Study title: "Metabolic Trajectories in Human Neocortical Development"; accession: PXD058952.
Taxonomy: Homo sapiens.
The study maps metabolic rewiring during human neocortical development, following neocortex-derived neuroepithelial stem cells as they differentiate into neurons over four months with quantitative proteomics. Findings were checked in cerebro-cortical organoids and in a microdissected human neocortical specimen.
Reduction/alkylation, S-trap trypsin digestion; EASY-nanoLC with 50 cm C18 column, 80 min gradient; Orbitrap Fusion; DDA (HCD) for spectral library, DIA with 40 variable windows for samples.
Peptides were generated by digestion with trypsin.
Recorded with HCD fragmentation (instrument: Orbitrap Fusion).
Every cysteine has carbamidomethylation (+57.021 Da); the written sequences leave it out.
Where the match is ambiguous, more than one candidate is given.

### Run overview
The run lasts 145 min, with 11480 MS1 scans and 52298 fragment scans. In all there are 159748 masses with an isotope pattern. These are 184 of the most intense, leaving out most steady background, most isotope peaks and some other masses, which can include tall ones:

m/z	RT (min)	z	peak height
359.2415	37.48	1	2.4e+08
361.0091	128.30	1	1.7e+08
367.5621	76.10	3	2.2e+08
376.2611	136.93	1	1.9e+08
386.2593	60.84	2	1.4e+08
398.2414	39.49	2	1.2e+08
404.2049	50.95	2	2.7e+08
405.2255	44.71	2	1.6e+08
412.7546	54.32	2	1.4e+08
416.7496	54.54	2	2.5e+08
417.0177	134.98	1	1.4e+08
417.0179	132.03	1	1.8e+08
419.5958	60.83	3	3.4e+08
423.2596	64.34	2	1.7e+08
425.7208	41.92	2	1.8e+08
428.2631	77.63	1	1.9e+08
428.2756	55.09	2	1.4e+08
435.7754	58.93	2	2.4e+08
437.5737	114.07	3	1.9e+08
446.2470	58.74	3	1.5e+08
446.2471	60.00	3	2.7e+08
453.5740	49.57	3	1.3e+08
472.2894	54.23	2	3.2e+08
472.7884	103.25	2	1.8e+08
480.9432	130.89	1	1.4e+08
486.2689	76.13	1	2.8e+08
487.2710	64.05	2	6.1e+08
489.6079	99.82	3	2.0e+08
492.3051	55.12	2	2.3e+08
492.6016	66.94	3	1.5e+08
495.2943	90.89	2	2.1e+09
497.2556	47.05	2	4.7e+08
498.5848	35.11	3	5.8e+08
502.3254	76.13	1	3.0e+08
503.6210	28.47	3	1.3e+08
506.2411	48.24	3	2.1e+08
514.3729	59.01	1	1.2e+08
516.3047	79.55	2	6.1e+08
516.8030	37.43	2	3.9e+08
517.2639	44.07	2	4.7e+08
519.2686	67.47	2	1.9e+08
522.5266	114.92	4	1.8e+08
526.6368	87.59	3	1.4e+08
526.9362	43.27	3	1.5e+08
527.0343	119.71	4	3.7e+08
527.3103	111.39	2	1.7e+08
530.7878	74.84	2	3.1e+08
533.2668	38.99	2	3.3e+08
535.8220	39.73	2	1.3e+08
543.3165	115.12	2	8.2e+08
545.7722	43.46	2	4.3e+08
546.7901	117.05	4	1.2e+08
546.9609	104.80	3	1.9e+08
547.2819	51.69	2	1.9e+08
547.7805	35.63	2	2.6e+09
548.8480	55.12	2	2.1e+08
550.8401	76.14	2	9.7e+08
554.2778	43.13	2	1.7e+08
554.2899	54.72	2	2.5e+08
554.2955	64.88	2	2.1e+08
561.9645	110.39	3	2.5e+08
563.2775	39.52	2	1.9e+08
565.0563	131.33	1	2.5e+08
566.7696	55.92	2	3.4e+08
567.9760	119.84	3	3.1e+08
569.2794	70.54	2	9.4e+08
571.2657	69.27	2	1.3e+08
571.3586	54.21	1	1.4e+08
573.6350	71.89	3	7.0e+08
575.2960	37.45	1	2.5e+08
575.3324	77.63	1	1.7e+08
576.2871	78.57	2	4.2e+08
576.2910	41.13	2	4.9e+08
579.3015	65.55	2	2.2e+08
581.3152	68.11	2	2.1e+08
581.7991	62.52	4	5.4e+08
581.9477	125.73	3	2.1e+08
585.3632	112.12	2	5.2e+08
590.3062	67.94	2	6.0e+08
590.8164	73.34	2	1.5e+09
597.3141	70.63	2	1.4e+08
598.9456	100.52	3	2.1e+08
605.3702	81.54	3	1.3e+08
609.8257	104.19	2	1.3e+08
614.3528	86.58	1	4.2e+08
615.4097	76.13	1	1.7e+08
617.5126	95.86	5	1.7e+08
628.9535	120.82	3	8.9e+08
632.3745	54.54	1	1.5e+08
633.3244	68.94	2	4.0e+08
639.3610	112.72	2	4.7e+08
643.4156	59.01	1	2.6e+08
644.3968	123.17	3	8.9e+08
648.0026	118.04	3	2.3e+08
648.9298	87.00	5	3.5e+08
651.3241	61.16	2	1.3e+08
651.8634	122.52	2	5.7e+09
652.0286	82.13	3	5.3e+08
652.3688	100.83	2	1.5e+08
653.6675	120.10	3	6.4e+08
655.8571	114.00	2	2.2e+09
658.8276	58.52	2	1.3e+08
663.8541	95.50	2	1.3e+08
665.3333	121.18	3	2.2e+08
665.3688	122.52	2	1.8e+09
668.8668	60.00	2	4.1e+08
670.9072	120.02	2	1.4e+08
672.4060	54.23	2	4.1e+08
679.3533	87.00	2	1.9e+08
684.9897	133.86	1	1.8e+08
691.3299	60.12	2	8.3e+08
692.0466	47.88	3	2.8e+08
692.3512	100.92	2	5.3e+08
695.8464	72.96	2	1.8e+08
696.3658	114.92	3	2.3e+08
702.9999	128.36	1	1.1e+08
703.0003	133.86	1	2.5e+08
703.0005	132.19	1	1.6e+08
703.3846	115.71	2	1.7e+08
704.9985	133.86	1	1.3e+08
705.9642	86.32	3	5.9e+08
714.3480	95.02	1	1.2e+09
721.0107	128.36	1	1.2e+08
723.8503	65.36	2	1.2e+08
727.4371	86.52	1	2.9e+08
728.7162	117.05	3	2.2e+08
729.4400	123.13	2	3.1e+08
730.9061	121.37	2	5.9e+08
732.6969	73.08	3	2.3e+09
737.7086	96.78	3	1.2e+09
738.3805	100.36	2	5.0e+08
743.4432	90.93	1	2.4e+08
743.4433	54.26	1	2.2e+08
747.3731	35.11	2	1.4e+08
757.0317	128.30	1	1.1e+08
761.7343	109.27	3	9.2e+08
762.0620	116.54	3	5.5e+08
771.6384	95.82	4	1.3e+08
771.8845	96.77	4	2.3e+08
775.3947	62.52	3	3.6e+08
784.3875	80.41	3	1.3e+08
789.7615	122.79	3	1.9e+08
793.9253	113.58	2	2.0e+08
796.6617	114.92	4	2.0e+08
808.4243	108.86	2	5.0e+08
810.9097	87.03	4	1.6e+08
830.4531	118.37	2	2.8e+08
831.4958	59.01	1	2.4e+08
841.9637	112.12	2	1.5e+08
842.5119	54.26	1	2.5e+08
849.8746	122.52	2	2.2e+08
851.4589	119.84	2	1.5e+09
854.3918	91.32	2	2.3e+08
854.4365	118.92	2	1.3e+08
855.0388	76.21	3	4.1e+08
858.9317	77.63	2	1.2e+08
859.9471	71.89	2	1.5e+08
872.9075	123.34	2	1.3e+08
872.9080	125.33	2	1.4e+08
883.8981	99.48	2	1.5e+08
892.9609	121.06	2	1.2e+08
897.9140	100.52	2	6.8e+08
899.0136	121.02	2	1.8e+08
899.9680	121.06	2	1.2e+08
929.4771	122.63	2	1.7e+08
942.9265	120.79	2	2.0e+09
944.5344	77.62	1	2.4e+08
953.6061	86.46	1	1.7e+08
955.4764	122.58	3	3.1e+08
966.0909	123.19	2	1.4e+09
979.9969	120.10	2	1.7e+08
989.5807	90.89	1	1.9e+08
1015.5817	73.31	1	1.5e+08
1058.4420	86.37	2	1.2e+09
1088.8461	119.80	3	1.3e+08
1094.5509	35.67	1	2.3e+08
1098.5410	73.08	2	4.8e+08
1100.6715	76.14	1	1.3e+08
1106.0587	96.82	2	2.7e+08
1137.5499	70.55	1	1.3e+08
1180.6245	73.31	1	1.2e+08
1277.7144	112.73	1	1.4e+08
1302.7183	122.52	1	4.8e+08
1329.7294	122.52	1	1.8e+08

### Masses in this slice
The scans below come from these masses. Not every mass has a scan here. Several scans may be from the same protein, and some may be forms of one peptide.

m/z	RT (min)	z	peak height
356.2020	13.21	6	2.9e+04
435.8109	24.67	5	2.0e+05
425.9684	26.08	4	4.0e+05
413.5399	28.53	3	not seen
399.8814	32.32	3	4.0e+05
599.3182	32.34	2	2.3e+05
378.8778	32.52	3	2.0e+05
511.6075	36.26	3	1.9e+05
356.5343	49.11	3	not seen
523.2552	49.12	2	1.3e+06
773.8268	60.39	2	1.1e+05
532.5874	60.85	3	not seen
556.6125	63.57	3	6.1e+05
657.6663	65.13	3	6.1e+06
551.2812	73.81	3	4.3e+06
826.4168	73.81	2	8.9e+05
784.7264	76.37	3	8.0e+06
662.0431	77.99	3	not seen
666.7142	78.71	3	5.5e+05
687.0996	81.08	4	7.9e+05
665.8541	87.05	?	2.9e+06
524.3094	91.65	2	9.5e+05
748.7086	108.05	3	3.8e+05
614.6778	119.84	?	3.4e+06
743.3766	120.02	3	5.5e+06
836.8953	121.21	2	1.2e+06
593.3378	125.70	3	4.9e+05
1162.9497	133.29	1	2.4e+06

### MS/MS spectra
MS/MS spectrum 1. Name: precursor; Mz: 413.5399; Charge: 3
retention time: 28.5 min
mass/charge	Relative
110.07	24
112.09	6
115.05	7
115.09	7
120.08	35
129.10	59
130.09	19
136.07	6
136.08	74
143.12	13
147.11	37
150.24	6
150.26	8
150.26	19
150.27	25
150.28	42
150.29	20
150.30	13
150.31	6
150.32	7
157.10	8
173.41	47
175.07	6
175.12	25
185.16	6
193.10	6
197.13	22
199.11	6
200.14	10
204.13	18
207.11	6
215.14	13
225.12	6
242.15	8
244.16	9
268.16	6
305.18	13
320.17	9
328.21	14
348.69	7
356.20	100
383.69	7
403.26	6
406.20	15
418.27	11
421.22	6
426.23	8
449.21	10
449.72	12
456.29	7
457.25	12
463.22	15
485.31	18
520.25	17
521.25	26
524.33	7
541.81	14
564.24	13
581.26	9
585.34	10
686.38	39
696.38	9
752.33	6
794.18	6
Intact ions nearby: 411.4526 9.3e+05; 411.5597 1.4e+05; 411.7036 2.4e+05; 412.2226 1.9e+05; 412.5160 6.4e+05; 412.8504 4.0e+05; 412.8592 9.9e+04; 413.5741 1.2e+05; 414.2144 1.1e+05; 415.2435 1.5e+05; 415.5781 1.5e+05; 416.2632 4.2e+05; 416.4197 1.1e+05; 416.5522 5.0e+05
Best candidate: RYEDQELTGK
Est. probability: 0.99
Protein: Tyrosine-protein kinase BAZ1B (BAZ1B, Q9UIG0)
Labelled peaks: immonium R-NH3 (112.09) | y1-H2O (129.10) | y1-NH3 (130.09) | immonium Y (136.08) | y1 (147.11) | y2 (204.13) | y3 (305.18) | b2 (320.17) | y4 (418.27) | a3 (421.22) | b3 (449.21) | b4 (564.24)

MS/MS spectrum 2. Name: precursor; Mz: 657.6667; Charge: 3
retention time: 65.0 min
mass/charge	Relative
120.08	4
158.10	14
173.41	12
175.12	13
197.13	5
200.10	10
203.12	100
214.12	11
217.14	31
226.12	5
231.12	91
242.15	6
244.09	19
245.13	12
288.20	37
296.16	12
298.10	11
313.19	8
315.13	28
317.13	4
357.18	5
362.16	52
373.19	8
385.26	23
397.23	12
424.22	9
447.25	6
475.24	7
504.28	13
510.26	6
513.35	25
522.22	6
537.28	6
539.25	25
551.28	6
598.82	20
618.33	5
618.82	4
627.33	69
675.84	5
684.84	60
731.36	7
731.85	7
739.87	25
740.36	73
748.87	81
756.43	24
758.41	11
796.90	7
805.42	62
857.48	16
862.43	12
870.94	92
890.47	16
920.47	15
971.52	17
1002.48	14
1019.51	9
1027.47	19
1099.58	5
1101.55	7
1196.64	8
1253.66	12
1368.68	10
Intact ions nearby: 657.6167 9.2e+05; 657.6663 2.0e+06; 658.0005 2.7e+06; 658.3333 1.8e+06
Best candidate: MVMIQDGPQNTGADKPLR
Est. probability: 0.99
Protein: Far upstream element-binding protein 1 (FUBP1, Q96AE4)
Labelled peaks: y1 (175.12) | a2 (203.12) | int. MI-CO (217.14) | int. PQ (226.12) | b2 (231.12) | int. IQ (242.15) | int. QD (244.09) | int. MI (245.13) | y2 (288.20) | int. IQD (357.18) | b3 (362.16) | int. MIQ (373.19) | y3 (385.26) | a4 (447.25) | b4 (475.24) | y4 (513.35) | y15^3 (537.28) | y11^2 (598.82) | y12-H2O^2 (618.33) | y12-NH3^2 (618.82) | y12^2 (627.33) | y13-H2O^2 (675.84) | y13^2 (684.84) | y14-H2O^2 (739.87) | y14-NH3^2 (740.36) | y14^2 (748.87) | y7 (756.43) | y15-NH3^2 (796.90) | y15^2 (805.42) | y8 (857.48) | y16-NH3^2 (862.43) | y16^2 (870.94) | y17^2 (920.47) | y9 (971.52) | y10 (1099.58) | y11 (1196.64) | y12 (1253.66) | y13 (1368.68)

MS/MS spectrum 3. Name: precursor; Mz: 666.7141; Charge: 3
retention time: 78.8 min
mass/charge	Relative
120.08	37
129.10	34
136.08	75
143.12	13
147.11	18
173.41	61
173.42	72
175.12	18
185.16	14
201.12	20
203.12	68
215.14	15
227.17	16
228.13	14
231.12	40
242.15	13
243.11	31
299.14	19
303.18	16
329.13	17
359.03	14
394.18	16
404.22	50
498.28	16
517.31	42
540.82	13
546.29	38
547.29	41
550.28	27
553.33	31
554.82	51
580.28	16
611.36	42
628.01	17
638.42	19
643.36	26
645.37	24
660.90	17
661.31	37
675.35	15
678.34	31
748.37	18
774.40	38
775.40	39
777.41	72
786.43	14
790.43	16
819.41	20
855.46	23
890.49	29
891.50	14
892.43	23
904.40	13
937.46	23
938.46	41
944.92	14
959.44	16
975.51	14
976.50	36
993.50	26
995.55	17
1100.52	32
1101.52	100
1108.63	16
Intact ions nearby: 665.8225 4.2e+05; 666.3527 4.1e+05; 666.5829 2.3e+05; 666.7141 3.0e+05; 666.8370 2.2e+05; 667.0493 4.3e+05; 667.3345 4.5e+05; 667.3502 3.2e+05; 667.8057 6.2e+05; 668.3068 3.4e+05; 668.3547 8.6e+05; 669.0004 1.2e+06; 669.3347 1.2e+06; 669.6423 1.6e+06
Best candidate: K[Methyl]KPAGPSVSELIVQAASSSK
Est. probability: 0.20
Close rivals: KK[Methyl]PAGPSVSELIVQAASSSK (0.15); none of these (0.65)
Protein: Histone H1.1 (H1-1, Q02539), if the peptide is right
Labelled peaks, assuming the first: y1-H2O (129.10) | y1 (147.11) | b10^2 (498.28) | y6 (550.28) | b11^2 (554.82) | b12^2 (611.36) | b13^2 (660.90) | y7-NH3 (661.31) | y7 (678.34) | y8 (777.41) | y18-H2O^2 (855.46) | y9 (890.49) | b10 (995.55) | b11 (1108.63)

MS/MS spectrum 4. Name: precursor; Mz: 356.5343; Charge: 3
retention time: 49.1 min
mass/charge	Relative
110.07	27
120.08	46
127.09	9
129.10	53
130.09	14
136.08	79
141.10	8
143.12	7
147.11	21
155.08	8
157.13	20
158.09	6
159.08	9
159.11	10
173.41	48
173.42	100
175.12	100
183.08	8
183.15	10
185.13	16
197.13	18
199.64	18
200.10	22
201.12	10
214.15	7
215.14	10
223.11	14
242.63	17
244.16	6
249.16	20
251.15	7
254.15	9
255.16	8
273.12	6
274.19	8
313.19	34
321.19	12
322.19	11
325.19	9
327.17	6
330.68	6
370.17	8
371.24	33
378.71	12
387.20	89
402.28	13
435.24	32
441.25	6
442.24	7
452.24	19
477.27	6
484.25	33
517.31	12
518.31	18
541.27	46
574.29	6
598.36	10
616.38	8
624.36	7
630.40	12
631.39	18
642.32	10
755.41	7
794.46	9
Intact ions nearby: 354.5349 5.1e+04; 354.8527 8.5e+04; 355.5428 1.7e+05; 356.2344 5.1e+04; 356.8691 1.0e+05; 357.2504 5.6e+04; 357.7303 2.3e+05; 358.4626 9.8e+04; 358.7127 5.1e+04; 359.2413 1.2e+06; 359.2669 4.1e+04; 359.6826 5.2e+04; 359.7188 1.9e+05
Best candidate: IAQITGPPDR
Est. probability: 0.99
Protein: Far upstream element-binding protein 1 (FUBP1, Q96AE4)
Labelled peaks: a2 (157.13) | y1-NH3 (158.09) | y1 (175.12) | b2 (185.13) | y4^2 (242.63) | y2-NH3 (273.12) | b3 (313.19) | y3-NH3 (370.17) | y3 (387.20) | y4 (484.25) | y5 (541.27) | y6 (642.32) | y7 (755.41)

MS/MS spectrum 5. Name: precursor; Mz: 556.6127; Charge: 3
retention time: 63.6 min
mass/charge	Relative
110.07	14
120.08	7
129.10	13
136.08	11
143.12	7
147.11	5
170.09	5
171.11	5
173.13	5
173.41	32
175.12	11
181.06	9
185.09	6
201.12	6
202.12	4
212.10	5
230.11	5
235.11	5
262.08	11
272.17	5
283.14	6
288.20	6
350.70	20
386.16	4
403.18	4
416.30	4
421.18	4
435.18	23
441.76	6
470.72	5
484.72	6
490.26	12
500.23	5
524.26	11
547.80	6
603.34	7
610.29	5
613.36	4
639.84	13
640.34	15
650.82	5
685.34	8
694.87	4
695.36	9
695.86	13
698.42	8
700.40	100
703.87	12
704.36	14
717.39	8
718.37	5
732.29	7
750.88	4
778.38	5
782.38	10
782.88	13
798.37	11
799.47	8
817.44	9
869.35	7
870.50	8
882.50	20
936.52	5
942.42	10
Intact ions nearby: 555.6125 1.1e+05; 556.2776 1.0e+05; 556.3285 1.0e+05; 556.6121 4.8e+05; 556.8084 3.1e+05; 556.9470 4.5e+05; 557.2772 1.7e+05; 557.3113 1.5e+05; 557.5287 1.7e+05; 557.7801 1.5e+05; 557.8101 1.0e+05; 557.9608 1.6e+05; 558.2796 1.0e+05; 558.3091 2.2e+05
Best candidate: NM[Oxidation]QNVEHVPLSLDR
Est. probability: 0.99
Protein: Proteasome subunit beta type-1 (PSMB1, P20618)
Labelled peaks: immonium H (110.07) | int. LS-CO (173.13) | y1 (175.12) | int. LS (201.12) | y3^2 (202.12) | b2 (262.08) | y6^2 (350.70) | b7^2 (435.18) | b8^2 (484.72) | y4 (490.26) | y5 (603.34) | y11^2 (639.84) | y11^2 13C (640.34) | y12-H2O^2 (694.87) | y12-NH3^2 (695.36) | y12-NH3^2 13C (695.86) | y6 (700.40) | y12^2 (703.87) | b6 (732.29) | y7 (799.47) | b7 (869.35) | y8 (936.52)

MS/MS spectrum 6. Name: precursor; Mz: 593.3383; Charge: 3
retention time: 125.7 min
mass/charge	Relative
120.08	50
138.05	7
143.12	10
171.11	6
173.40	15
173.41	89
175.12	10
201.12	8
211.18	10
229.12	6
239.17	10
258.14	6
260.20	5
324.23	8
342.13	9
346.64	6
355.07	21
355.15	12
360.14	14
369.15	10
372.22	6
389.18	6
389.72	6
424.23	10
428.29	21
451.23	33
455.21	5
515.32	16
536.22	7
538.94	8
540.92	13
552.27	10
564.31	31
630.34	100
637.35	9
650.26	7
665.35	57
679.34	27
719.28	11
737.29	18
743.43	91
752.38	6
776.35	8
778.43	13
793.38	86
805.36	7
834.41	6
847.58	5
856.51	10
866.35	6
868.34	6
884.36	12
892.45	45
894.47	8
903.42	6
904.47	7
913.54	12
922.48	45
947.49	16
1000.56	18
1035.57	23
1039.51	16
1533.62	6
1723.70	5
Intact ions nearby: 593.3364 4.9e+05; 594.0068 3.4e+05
Best candidate: LPEDPLLSGLLDSPALK
Est. probability: 0.99
Protein: Fatty acid synthase (FASN, P49327)
Labelled peaks: int. LSG (258.14) | y2 (260.20) | int. PLL (324.23) | int. PED (342.13) | y7^2 (372.22) | y4 (428.29) | b4 (455.21) | y5 (515.32) | b5 (552.27) | y6 (630.34) | a6 (637.35) | b6 (665.35) | y7 (743.43) | b7 (778.43) | y8 (856.51) | b9-H2O (904.47) | y9 (913.54) | b9 (922.48) | y10 (1000.56) | b10 (1035.57)

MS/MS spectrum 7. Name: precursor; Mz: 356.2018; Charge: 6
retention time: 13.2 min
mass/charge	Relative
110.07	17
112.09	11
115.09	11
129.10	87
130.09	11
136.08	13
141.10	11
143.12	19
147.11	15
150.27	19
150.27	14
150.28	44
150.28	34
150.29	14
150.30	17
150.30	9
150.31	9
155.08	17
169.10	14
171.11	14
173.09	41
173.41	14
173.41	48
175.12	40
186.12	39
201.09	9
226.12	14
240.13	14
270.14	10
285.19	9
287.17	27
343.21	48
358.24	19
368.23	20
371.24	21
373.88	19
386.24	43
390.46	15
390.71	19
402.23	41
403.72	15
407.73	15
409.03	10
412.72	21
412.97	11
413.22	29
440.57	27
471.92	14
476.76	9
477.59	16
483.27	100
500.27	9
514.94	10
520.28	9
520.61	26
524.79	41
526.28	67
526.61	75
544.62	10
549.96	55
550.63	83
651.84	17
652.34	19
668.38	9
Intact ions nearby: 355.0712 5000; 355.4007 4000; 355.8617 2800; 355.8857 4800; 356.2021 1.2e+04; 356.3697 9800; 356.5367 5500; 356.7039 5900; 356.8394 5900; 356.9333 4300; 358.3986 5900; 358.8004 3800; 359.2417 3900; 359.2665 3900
Best candidate: KGTVVAEKDRPHEGTRPVR
Est. probability: 0.99
Protein: Coronin-1A (CORO1A, P31146)
Labelled peaks: immonium H (110.07) | immonium R-NH3 (112.09) | int. VA-CO (143.12) | b2-NH3 (169.10) | int. VA (171.11) | int. AE-CO (173.09) | y1 (175.12) | b2 (186.12) | int. AE (201.09) | b3-NH3 (270.14) | b3 (287.17) | y6^2 (343.21) | a4 (358.24) | b4-H2O (368.23) | y3 (371.24) | b4 (386.24) | y10^3 (402.23) | y7^2 (407.73) | y11^3 (440.57) | y9^2 (524.79) | y13^3 (526.28) | y13^3 13C (526.61) | y14^3 (549.96) | y11-NH3^2 (651.84) | y11-NH3^2 13C (652.34) | y6-NH3 (668.38)

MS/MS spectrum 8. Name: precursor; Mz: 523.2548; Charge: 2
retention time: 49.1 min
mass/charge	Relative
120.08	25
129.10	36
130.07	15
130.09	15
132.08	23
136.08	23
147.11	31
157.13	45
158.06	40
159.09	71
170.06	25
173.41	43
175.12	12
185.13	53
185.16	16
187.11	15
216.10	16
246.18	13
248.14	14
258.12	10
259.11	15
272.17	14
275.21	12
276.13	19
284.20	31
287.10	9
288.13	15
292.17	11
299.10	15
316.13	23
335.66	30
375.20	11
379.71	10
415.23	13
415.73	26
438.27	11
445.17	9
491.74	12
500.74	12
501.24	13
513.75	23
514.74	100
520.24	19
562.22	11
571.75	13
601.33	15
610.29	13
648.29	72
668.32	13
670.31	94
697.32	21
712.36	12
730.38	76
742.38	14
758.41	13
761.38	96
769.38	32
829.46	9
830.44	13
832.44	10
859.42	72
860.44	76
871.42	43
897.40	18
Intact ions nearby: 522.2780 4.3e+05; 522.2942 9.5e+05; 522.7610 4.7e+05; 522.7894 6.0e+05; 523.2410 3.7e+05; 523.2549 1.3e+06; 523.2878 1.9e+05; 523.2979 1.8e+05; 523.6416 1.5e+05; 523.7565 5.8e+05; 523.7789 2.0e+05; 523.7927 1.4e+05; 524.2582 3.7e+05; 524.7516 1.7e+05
Best candidate: WEEYYKK
Est. probability: 0.99
Protein: Far upstream element-binding protein 1 (FUBP1, Q96AE4) (or a close relative)
Labelled peaks: y1-H2O (129.10) | y1-NH3 (130.09) | immonium Y (136.08) | y1 (147.11) | immonium W (159.09) | y2 (275.21) | a2 (288.13) | b2 (316.13) | y3 (438.27) | b3 (445.17) | prec-NH3^2 (514.74) | y4 (601.33) | y5-H2O (712.36) | y5 (730.38) | y6 (859.42)

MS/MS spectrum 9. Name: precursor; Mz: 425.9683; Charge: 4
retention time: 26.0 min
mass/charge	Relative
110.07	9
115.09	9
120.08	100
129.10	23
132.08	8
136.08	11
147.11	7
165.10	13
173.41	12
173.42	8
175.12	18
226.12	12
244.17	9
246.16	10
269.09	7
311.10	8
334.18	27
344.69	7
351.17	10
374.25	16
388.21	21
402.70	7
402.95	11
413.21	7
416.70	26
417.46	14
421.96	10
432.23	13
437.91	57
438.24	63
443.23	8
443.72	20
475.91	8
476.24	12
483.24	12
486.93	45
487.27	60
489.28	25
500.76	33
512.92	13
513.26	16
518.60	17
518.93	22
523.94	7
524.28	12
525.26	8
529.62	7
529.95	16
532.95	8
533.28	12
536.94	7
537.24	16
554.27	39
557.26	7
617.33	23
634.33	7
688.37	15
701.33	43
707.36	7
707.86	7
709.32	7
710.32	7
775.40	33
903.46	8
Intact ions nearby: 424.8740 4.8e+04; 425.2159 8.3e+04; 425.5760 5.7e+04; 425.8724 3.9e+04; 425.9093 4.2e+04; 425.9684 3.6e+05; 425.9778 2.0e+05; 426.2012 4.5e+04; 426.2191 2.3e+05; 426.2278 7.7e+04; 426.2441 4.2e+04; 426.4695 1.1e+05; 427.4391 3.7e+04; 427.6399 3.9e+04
Best candidate: FQRPGDPQSAQDKAR
Est. probability: 0.99
Protein: Splicing factor 1 (SF1, Q15637)
Labelled peaks: immonium F (120.08) | y1 (175.12) | y2 (246.16) | y9^3 (334.18) | y6^2 (344.69) | b6^2 (351.17) | y3 (374.25) | y7^2 (388.21) | b3 (432.23) | y8-H2O^2 (443.23) | y8-NH3^2 (443.72) | y13^3 (475.91) | y13^3 13C (476.24) | y4 (489.28) | y9^2 (500.76) | y14^3 (518.60) | y14^3 13C (518.93) | y5 (617.33) | y6 (688.37) | b6 (701.33) | y7 (775.40) | y8 (903.46)

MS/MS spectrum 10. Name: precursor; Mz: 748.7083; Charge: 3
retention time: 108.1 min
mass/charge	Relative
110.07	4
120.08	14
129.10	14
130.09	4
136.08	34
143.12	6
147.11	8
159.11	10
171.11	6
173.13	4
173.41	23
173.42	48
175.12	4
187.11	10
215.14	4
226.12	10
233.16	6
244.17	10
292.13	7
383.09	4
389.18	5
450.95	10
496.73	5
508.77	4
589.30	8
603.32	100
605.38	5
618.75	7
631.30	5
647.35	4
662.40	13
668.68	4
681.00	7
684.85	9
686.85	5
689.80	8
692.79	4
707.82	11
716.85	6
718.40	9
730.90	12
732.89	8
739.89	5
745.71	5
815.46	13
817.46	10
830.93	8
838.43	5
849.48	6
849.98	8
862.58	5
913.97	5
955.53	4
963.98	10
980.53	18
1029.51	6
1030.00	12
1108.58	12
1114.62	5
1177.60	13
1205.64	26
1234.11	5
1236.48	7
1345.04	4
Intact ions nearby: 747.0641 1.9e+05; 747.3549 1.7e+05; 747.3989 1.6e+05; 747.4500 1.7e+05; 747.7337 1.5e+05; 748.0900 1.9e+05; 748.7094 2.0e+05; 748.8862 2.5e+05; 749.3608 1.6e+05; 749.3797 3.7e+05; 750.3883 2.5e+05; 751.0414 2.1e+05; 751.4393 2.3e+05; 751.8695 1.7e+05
Best candidate: SVMTEEYKVPDGM[Oxidation]VGFIIGR
Est. probability: 0.90
Protein: Far upstream element-binding protein 1 (FUBP1, Q96AE4)
Labelled peaks: immonium F (120.08) | immonium Y (136.08) | a2 (159.11) | y1 (175.12) | b2 (187.11) | y11^2 (589.30) | y5 (605.38) | y6 (662.40) | y17^2 (963.98) | y18^2 (1029.51) | y18^2 13C (1030.00) | y11 (1177.60)

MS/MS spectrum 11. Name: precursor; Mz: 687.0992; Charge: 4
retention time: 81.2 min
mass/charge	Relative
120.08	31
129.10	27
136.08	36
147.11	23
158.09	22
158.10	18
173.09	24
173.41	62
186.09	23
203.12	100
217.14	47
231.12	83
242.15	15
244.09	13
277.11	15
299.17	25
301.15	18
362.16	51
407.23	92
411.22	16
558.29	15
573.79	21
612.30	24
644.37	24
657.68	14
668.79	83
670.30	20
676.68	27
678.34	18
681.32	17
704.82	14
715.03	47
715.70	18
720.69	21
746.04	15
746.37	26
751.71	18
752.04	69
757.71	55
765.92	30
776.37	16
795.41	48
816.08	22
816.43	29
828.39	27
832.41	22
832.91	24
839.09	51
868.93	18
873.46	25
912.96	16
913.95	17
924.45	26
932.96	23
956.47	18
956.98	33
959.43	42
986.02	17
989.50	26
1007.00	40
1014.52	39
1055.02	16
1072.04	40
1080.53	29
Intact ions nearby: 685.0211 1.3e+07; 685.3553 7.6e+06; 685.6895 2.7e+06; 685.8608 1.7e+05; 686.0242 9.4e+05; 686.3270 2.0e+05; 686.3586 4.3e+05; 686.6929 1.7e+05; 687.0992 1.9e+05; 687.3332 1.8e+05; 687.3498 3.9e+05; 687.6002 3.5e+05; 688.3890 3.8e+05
Relative to scan 2, this peptide measures about 774.39 Da heavier. The peaks in common include that scan's b2 and b3. Moved by the same mass, divided by the ion's charge: that scan's y11^2 to 986.02 (y18^2 here), y12^2 to 1014.52 (y19^2 here), y13^2 to 1072.04 (y20^2 here), y15^3 to 795.41 (y22^3 here).
Best candidate: MVMIQDGPQNTGADKPLRITGDPYK
Est. probability: 0.99
Protein: Far upstream element-binding protein 1 (FUBP1, Q96AE4)
Labelled peaks: y1-H2O (129.10) | immonium Y (136.08) | y1 (147.11) | a2 (203.12) | b2 (231.12) | int. IQ (242.15) | int. QD (244.09) | b3 (362.16) | y3 (407.23) | y11^2 (644.37) | y18^3 (657.68) | y19^3 (676.68) | y20^3 (715.03) | y21^3 (757.71) | y14^2 (765.92) | y7-NH3 (776.37) | y22^3 (795.41) | y23^3 (839.09) | y16^2 (873.46) | y18^2 (986.02) | y19^2 (1014.52) | y20^2 (1072.04)

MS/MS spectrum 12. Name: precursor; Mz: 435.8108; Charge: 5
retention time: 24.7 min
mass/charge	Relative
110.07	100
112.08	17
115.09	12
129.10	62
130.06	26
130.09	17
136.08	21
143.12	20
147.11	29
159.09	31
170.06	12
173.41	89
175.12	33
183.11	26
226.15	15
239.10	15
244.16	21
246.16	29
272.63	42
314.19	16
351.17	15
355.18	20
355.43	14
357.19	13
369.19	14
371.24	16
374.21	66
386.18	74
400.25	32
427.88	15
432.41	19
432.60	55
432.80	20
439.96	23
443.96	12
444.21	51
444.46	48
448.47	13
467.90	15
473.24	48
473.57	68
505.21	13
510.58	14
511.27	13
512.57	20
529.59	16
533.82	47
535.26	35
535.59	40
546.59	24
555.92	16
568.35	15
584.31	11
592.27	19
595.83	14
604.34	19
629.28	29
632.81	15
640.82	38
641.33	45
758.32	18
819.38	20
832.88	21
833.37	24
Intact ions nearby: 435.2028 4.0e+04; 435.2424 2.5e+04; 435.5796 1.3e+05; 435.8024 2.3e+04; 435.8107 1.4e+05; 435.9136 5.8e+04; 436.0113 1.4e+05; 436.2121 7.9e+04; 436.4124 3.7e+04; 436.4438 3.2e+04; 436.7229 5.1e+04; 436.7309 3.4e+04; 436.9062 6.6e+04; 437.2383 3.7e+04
Best candidate: GGRDWGEHNQRLEEHQAR
Est. probability: 0.99
Protein: Scaffold attachment factor B2 (SAFB2, Q14151)
Labelled peaks: immonium H (110.07) | immonium W (159.09) | y1 (175.12) | y2 (246.16) | y3-NH3 (357.19) | y3 (374.21) | b4 (386.18) | prec-NH3^5 (432.41) | y11^3 (473.24) | y11^3 13C (473.57) | b9^2 (505.21) | y4 (511.27) | b13^3 (512.57) | y13^3 (535.26) | y13^3 13C (535.59) | b6 (629.28) | y10^2 (640.82) | y10^2 13C (641.33) | b7 (758.32) | b14^2 (832.88)

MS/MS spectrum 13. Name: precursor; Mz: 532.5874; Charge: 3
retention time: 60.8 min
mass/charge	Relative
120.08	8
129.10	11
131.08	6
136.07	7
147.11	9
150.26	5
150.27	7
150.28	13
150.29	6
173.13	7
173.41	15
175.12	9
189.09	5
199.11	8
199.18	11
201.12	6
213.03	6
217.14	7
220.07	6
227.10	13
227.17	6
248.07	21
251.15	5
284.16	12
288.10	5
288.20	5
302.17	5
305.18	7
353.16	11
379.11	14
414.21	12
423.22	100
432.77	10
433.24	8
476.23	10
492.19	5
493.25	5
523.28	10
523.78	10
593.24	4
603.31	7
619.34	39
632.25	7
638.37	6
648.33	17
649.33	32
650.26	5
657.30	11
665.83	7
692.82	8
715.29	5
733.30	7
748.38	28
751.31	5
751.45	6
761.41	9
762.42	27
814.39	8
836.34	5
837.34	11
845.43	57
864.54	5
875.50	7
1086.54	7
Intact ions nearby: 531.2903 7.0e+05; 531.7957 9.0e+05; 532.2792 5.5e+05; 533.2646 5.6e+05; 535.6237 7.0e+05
Best candidate: SCMLTGTPESVQSAK
Est. probability: 0.99
Protein: Far upstream element-binding protein 1 (FUBP1, Q96AE4)
Labelled peaks: y1-H2O (129.10) | y1 (147.11) | int. TP (199.11) | y2-NH3 (201.12) | a2 (220.07) | int. PE (227.10) | b2 (248.07) | y3 (305.18) | b3 (379.11) | y8-H2O^2 (414.21) | y8^2 (423.22) | y4 (433.24) | b4 (492.19) | y10-H2O^2 (493.25) | b5 (593.24) | y6 (619.34) | b6-H2O (632.25) | b6 (650.26) | y13-H2O^2 (665.83) | b7-H2O (733.30) | y7 (748.38) | b7 (751.31) | y8 (845.43) | y11-H2O (1086.54)

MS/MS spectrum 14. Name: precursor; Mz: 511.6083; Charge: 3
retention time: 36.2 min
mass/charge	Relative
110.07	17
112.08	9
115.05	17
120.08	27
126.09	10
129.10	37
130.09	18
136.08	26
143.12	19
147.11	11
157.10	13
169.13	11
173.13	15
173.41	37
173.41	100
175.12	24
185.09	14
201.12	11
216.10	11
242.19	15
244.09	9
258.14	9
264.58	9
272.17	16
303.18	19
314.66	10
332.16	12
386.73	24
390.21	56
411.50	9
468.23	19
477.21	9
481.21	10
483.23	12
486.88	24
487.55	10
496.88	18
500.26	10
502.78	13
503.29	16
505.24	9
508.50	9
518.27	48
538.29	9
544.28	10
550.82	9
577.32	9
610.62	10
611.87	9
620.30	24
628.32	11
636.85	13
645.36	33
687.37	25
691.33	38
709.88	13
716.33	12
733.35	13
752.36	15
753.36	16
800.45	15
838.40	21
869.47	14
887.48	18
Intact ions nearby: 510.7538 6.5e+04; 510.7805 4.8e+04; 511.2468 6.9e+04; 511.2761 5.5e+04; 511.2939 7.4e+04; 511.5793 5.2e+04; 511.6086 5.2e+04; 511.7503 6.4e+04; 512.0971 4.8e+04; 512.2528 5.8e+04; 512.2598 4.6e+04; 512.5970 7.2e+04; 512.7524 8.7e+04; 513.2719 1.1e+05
Best candidate: GGETIK[Methyl]SISQQSGAR
Est. probability: 0.85
Close rivals: none of these (0.15)
Protein: Far upstream element-binding protein 1 (FUBP1, Q96AE4)
Labelled peaks: b2 (115.05) | y1 (175.12) | a3 (216.10) | b3 (244.09) | y3 (303.18) | y6-H2O^2 (314.66) | y4 (390.21) | y5-H2O (500.26) | y5 (518.27) | y10^2 (538.29) | y12-NH3^2 (636.85) | y12^2 (645.36) | b7 (687.37) | y13^2 (709.88) | y7-NH3 (716.33) | y7 (733.35) | b8 (800.45) | b9-H2O (869.47) | b9 (887.48)

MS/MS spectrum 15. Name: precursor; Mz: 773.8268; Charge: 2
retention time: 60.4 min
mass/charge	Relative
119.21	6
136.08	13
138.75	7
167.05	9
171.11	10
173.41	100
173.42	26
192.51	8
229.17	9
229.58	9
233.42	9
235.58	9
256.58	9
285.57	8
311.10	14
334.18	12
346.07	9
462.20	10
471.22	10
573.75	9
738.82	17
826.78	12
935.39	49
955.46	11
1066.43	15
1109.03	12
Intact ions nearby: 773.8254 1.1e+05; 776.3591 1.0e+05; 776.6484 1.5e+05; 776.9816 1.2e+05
Best candidate: AVYM[Oxidation]MPTEGDDSSK
Est. probability: 0.85
Close rivals: AVYMM[Oxidation]PTEGDDSSK (0.05)
Protein: Ubiquitin carboxyl-terminal hydrolase 7 (USP7, Q93009)
Labelled peaks, assuming the first: immonium Y (136.08) | b2 (171.11) | b3 (334.18) | y9 (935.39) | y10 (1066.43)

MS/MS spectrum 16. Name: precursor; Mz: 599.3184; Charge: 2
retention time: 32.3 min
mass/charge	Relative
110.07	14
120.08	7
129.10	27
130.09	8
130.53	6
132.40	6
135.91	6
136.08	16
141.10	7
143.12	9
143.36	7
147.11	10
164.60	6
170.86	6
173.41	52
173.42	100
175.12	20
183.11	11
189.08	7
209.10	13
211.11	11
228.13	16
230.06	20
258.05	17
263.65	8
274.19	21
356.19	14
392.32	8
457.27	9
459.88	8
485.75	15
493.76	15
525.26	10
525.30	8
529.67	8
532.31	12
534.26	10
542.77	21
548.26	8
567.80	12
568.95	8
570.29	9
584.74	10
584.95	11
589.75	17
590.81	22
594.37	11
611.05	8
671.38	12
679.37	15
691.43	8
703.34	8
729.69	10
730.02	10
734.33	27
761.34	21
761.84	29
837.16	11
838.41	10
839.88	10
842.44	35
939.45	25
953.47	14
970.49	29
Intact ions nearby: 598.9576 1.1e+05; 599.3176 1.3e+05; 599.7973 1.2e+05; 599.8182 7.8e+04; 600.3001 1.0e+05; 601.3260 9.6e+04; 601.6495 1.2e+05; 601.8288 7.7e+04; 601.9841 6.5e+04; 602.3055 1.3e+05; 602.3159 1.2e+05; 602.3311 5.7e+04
Best candidate: LNQYFQKEK
Est. probability: 0.99
Protein: ATP-dependent RNA helicase A (DHX9, Q08211)
Labelled peaks: immonium F (120.08) | y1-H2O (129.10) | y1-NH3 (130.09) | immonium Y (136.08) | y1 (147.11) | b2-NH3 (211.11) | b2 (228.13) | b3 (356.19) | y7^2 (485.75) | y4 (532.31) | y8-NH3^2 (534.26) | y8^2 (542.77) | prec-NH3^2 (590.81) | y5 (679.37) | y6 (842.44) | y7-NH3 (953.47) | y7 (970.49)

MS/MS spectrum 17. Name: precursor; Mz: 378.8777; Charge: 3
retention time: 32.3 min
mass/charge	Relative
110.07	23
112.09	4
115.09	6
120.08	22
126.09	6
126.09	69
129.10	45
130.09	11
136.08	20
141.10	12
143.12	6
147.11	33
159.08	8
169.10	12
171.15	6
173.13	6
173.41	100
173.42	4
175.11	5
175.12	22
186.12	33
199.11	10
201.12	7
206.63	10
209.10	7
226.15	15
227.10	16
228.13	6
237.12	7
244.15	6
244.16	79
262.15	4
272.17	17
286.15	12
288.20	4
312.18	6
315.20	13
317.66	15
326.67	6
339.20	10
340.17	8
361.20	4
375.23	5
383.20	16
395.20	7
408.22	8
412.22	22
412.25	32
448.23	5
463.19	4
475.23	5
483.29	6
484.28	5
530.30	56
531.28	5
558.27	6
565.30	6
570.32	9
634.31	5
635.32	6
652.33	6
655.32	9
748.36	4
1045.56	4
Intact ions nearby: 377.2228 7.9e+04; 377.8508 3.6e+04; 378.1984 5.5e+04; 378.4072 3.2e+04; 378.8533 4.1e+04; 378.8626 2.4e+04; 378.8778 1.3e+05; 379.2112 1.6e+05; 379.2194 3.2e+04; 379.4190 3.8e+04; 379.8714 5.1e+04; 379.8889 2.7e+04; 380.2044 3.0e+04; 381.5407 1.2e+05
Best candidate: [Acetyl]-PEPAKSAPAPK
Est. probability: 0.80
Close rivals: PEPAK[Acetyl]SAPAPK (0.15)
Protein: Histone H2B type 1-C/E/F/G/I (H2BC4, P62807) (or a close relative)
Labelled peaks, assuming the first: y1-H2O (129.10) | y1-NH3 (130.09) | y1 (147.11) | y4^2 (206.63) | y2-H2O (226.15) | y2 (244.16) | y3 (315.20) | b6-H2O^2 (317.66) | b6^2 (326.67) | y4 (412.25) | y5 (483.29) | b5 (565.30) | y6 (570.32) | b6-H2O (634.31) | b6 (652.33)

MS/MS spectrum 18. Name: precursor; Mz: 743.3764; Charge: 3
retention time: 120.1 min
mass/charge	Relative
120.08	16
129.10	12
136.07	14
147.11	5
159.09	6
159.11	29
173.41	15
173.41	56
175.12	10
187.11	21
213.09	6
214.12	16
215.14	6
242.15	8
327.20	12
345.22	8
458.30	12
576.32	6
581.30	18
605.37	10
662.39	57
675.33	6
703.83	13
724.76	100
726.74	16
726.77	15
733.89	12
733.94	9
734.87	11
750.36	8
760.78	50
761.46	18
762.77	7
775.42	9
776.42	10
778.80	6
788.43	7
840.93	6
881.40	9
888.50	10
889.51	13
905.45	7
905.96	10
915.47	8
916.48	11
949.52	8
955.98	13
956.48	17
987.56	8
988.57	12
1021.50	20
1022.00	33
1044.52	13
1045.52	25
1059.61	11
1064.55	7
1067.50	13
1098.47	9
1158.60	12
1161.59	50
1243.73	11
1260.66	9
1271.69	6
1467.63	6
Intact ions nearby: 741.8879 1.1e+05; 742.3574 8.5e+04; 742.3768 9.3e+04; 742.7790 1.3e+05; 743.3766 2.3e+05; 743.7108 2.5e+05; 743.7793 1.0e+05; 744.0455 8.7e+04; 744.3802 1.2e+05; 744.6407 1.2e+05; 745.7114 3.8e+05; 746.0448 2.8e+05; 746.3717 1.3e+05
Against scan 10, this peptide measures about 16.00 Da lighter. The peaks in common include scan 10's b2, y1, y5 and y6. Shifted by that mass, divided by the ion's charge: that scan's y11 to 1161.59, y11^2 to 581.30, y17^2 to 955.98, y18^2 to 1021.50.
Best candidate: SVMTEEYKVPDGMVGFIIGR
Est. probability: 0.99
Protein: Far upstream element-binding protein 1 (FUBP1, Q96AE4)
Labelled peaks: immonium F (120.08) | immonium Y (136.07) | a2 (159.11) | y1 (175.12) | b2 (187.11) | y3 (345.22) | y4 (458.30) | y11^2 (581.30) | y5 (605.37) | y6 (662.39) | y7 (761.46) | y14^2 (776.42) | y15^2 (840.93) | y16^2 (905.45) | y9 (949.52) | y17^2 (955.98) | y17^2 13C (956.48) | y18^2 (1021.50) | y18^2 13C (1022.00) | y10 (1064.55) | b9 (1067.50) | y11 (1161.59) | y12 (1260.66) | b13 (1467.63)

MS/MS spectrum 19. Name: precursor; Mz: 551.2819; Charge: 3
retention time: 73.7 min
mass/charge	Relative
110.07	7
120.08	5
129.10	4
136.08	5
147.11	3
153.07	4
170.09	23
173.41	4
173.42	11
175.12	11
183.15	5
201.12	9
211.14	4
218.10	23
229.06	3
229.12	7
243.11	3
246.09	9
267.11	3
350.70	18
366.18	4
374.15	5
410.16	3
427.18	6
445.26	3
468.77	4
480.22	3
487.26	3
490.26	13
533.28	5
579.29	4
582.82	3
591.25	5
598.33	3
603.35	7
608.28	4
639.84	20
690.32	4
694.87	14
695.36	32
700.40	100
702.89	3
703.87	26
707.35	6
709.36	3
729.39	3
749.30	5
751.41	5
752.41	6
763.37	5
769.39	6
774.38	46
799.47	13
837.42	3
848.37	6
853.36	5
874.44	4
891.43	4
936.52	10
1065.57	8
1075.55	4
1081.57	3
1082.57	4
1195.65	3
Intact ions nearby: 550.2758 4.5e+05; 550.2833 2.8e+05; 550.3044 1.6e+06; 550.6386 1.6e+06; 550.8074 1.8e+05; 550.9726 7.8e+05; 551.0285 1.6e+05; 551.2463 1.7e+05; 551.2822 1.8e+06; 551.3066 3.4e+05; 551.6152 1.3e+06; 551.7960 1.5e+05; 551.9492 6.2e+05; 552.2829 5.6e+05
Relative to scan 5, this peptide measures about 15.99 Da lighter. Recurring here: that scan's y4, y5, y6, y6^2, y7, y8, y11^2 and y12^2. Moved by the same mass, divided by the ion's charge: that scan's b2 to 246.09, b7 to 853.36, b7^2 to 427.18.
Best candidate: NMQNVEHVPLSLDR
Est. probability: 0.99
Protein: Proteasome subunit beta type-1 (PSMB1, P20618)
Labelled peaks: immonium H (110.07) | y1 (175.12) | int. PL-CO (183.15) | int. LS (201.12) | int. PL (211.14) | a2 (218.10) | b2-NH3 (229.06) | int. VE (229.12) | int. QN (243.11) | b2 (246.09) | int. EH (267.11) | y6^2 (350.70) | int. VEH (366.18) | b3 (374.15) | b7^2 (427.18) | y8^2 (468.77) | int. NVEH (480.22) | y4 (490.26) | y10^2 (582.82) | y5 (603.35) | y11^2 (639.84) | y12-H2O^2 (694.87) | y12-NH3^2 (695.36) | y6 (700.40) | y12^2 (703.87) | y13^2 (769.39) | y7 (799.47) | b7 (853.36) | y8 (936.52) | y9 (1065.57)

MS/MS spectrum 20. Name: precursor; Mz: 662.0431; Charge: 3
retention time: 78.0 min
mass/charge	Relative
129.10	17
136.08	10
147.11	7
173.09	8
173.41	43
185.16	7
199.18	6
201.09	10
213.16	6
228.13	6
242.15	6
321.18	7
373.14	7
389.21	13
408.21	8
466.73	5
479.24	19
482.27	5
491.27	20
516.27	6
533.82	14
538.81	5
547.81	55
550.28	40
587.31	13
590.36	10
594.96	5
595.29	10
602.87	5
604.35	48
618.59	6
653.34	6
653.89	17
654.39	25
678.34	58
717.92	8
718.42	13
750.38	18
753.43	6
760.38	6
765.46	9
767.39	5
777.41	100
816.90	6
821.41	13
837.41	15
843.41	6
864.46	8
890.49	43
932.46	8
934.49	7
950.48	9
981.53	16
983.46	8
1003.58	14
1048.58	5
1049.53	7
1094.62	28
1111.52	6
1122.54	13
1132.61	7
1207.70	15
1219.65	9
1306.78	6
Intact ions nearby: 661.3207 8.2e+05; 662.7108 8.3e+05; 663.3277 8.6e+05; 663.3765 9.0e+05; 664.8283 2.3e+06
Best candidate: KKPAGPSVSELIVQAASSSK
Est. probability: 0.99
Protein: Histone H1.1 (H1-1, Q02539)
Labelled peaks: b2^2 (129.10) | y1 (147.11) | int. IV-CO (185.16) | int. IV (213.16) | int. VQ (228.13) | y3 (321.18) | y8^2 (389.21) | y4 (408.21) | y5 (479.24) | b10-H2O^2 (482.27) | b10^2 (491.27) | b11-H2O^2 (538.81) | b11^2 (547.81) | y6 (550.28) | b12^2 (604.35) | b13^2 (653.89) | b13^2 13C (654.39) | y7 (678.34) | b14^2 (717.92) | b14^2 13C (718.42) | b15^2 (753.43) | y8-NH3 (760.38) | b8 (765.46) | y8 (777.41) | y18^2 (864.46) | y9 (890.49) | b10 (981.53) | y10 (1003.58) | b11 (1094.62) | y11 (1132.61) | b12 (1207.70) | y12 (1219.65) | b13 (1306.78)

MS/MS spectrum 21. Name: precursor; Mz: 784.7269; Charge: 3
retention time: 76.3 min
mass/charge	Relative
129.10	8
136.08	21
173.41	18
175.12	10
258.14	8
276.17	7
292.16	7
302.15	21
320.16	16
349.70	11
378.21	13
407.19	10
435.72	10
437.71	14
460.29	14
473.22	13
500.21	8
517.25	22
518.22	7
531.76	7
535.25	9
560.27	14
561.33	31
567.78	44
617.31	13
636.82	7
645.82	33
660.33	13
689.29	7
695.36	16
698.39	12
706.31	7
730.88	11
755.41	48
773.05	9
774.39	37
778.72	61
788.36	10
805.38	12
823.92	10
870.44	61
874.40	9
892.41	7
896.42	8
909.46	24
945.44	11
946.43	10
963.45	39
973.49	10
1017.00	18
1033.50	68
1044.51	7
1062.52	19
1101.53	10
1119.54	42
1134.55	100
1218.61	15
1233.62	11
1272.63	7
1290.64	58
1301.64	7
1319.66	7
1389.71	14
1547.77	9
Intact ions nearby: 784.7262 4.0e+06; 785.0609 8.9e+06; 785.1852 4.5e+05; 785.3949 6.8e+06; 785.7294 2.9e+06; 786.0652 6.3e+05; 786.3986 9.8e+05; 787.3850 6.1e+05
Best candidate: unidentified

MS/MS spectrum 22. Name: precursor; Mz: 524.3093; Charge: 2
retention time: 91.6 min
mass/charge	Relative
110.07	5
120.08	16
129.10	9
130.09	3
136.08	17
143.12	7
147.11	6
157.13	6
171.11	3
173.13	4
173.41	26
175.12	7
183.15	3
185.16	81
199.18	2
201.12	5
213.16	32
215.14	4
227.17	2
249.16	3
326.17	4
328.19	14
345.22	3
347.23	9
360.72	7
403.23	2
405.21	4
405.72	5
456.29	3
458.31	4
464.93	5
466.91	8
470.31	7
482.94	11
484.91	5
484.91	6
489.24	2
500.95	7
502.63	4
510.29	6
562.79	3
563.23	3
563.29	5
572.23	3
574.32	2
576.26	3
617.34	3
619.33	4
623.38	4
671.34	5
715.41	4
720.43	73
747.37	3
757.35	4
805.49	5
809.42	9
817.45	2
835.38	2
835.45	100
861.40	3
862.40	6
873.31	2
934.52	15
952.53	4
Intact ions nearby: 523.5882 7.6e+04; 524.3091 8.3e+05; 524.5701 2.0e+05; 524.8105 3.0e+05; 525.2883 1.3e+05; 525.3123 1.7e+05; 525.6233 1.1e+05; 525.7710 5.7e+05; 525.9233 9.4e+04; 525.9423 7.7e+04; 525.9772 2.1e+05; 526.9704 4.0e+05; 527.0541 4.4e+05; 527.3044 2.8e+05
Best candidate: LVDPLYSIK
Est. probability: 0.99
Protein: Glucosamine-6-phosphate deaminase 1 (GNPDA1, P46926)
Labelled peaks: y1-H2O (129.10) | y1-NH3 (130.09) | immonium Y (136.08) | y1 (147.11) | int. SI-CO (173.13) | a2 (185.16) | int. SI (201.12) | b2 (213.16) | int. DPL (326.17) | b3 (328.19) | y3 (347.23) | y6^2 (360.72) | int. DPLY (489.24) | y4 (510.29) | int. PLYSI (574.32) | y5 (623.38) | y6 (720.43) | y7-H2O (817.45) | y7 (835.45) | y8 (934.52)

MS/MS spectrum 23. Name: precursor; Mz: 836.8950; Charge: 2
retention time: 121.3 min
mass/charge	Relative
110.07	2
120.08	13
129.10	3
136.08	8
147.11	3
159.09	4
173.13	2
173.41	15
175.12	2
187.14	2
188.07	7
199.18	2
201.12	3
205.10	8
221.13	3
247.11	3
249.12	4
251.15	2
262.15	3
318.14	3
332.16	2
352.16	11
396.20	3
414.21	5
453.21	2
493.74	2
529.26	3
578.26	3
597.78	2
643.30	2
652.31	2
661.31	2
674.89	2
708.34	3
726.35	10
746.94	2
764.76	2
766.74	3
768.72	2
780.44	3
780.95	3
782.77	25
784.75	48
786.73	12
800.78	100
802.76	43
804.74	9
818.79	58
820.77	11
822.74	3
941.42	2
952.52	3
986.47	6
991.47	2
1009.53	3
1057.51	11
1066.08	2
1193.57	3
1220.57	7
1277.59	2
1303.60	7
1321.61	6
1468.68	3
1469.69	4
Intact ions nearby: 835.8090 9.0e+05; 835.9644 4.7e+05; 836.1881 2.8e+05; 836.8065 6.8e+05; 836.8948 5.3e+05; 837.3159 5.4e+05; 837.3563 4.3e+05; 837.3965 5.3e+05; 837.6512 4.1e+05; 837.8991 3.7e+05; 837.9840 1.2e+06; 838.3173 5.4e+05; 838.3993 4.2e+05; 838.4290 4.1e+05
Best candidate: HLYPNTPYAYTFW
Est. probability: 0.99
Protein: DNA repair nuclease/redox regulator APEX1 (APEX1, P27695)
Labelled peaks: immonium H (110.07) | immonium F (120.08) | immonium Y (136.08) | immonium W (159.09) | y1 (205.10) | b2 (251.15) | int. PYA (332.16) | y2 (352.16) | b3-H2O (396.20) | b3 (414.21) | y3 (453.21) | b8^2 (493.74) | b9^2 (529.26) | b11-H2O^2 (652.31) | b11^2 (661.31) | b6-H2O (708.34) | b6 (726.35) | b8 (986.47) | b9 (1057.51) | b10 (1220.57) | b11-H2O (1303.60) | b11 (1321.61) | b12 (1468.68) | b12 13C (1469.69)

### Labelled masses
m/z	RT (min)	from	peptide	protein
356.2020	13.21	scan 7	KGTVVAEKDRPHEGTRPVR	CORO1A
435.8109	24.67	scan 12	GGRDWGEHNQRLEEHQAR	SAFB2
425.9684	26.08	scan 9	FQRPGDPQSAQDKAR	SF1
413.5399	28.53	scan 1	RYEDQELTGK	BAZ1B
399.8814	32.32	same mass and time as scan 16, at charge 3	LNQYFQKEK	DHX9
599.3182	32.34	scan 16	LNQYFQKEK	DHX9
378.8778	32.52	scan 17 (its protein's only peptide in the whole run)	[Acetyl]-PEPAKSAPAPK (site uncertain)	H2BC4 (or a close relative) (rests on one peptide)
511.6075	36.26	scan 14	GGETIK[Methyl]SISQQSGAR	FUBP1
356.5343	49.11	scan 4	IAQITGPPDR	FUBP1
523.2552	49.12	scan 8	WEEYYKK	FUBP1 (or a close relative)
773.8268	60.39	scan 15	AVYM[Oxidation]MPTEGDDSSK (site uncertain)	USP7
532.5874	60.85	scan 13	SCMLTGTPESVQSAK	FUBP1
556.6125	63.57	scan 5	NM[Oxidation]QNVEHVPLSLDR	PSMB1
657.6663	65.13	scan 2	MVMIQDGPQNTGADKPLR	FUBP1
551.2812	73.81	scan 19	NMQNVEHVPLSLDR	PSMB1
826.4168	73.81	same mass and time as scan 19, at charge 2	NMQNVEHVPLSLDR	PSMB1
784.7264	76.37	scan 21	unlabelled	-
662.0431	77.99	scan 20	KKPAGPSVSELIVQAASSSK	H1-1
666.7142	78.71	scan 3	K[Methyl]KPAGPSVSELIVQAASSSK (only a guess)	H1-1, if the peptide is right
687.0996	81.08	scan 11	MVMIQDGPQNTGADKPLRITGDPYK	FUBP1
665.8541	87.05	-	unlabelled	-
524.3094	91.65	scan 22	LVDPLYSIK	GNPDA1
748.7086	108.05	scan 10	SVMTEEYKVPDGM[Oxidation]VGFIIGR	FUBP1
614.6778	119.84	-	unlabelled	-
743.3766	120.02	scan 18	SVMTEEYKVPDGMVGFIIGR	FUBP1
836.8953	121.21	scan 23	HLYPNTPYAYTFW	APEX1
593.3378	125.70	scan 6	LPEDPLLSGLLDSPALK	FASN
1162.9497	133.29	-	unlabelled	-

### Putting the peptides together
- Scans 2, 4, 8, 10, 11, 13, 14 and 18: 7 peptides of Far upstream element-binding protein 1 (FUBP1, Q96AE4). These scans cover residues 99-118, 147-161, 219-243, 322-331, 395-409 and 586-592 of its 644 residues. 1 of the peptides could also come from a close relative.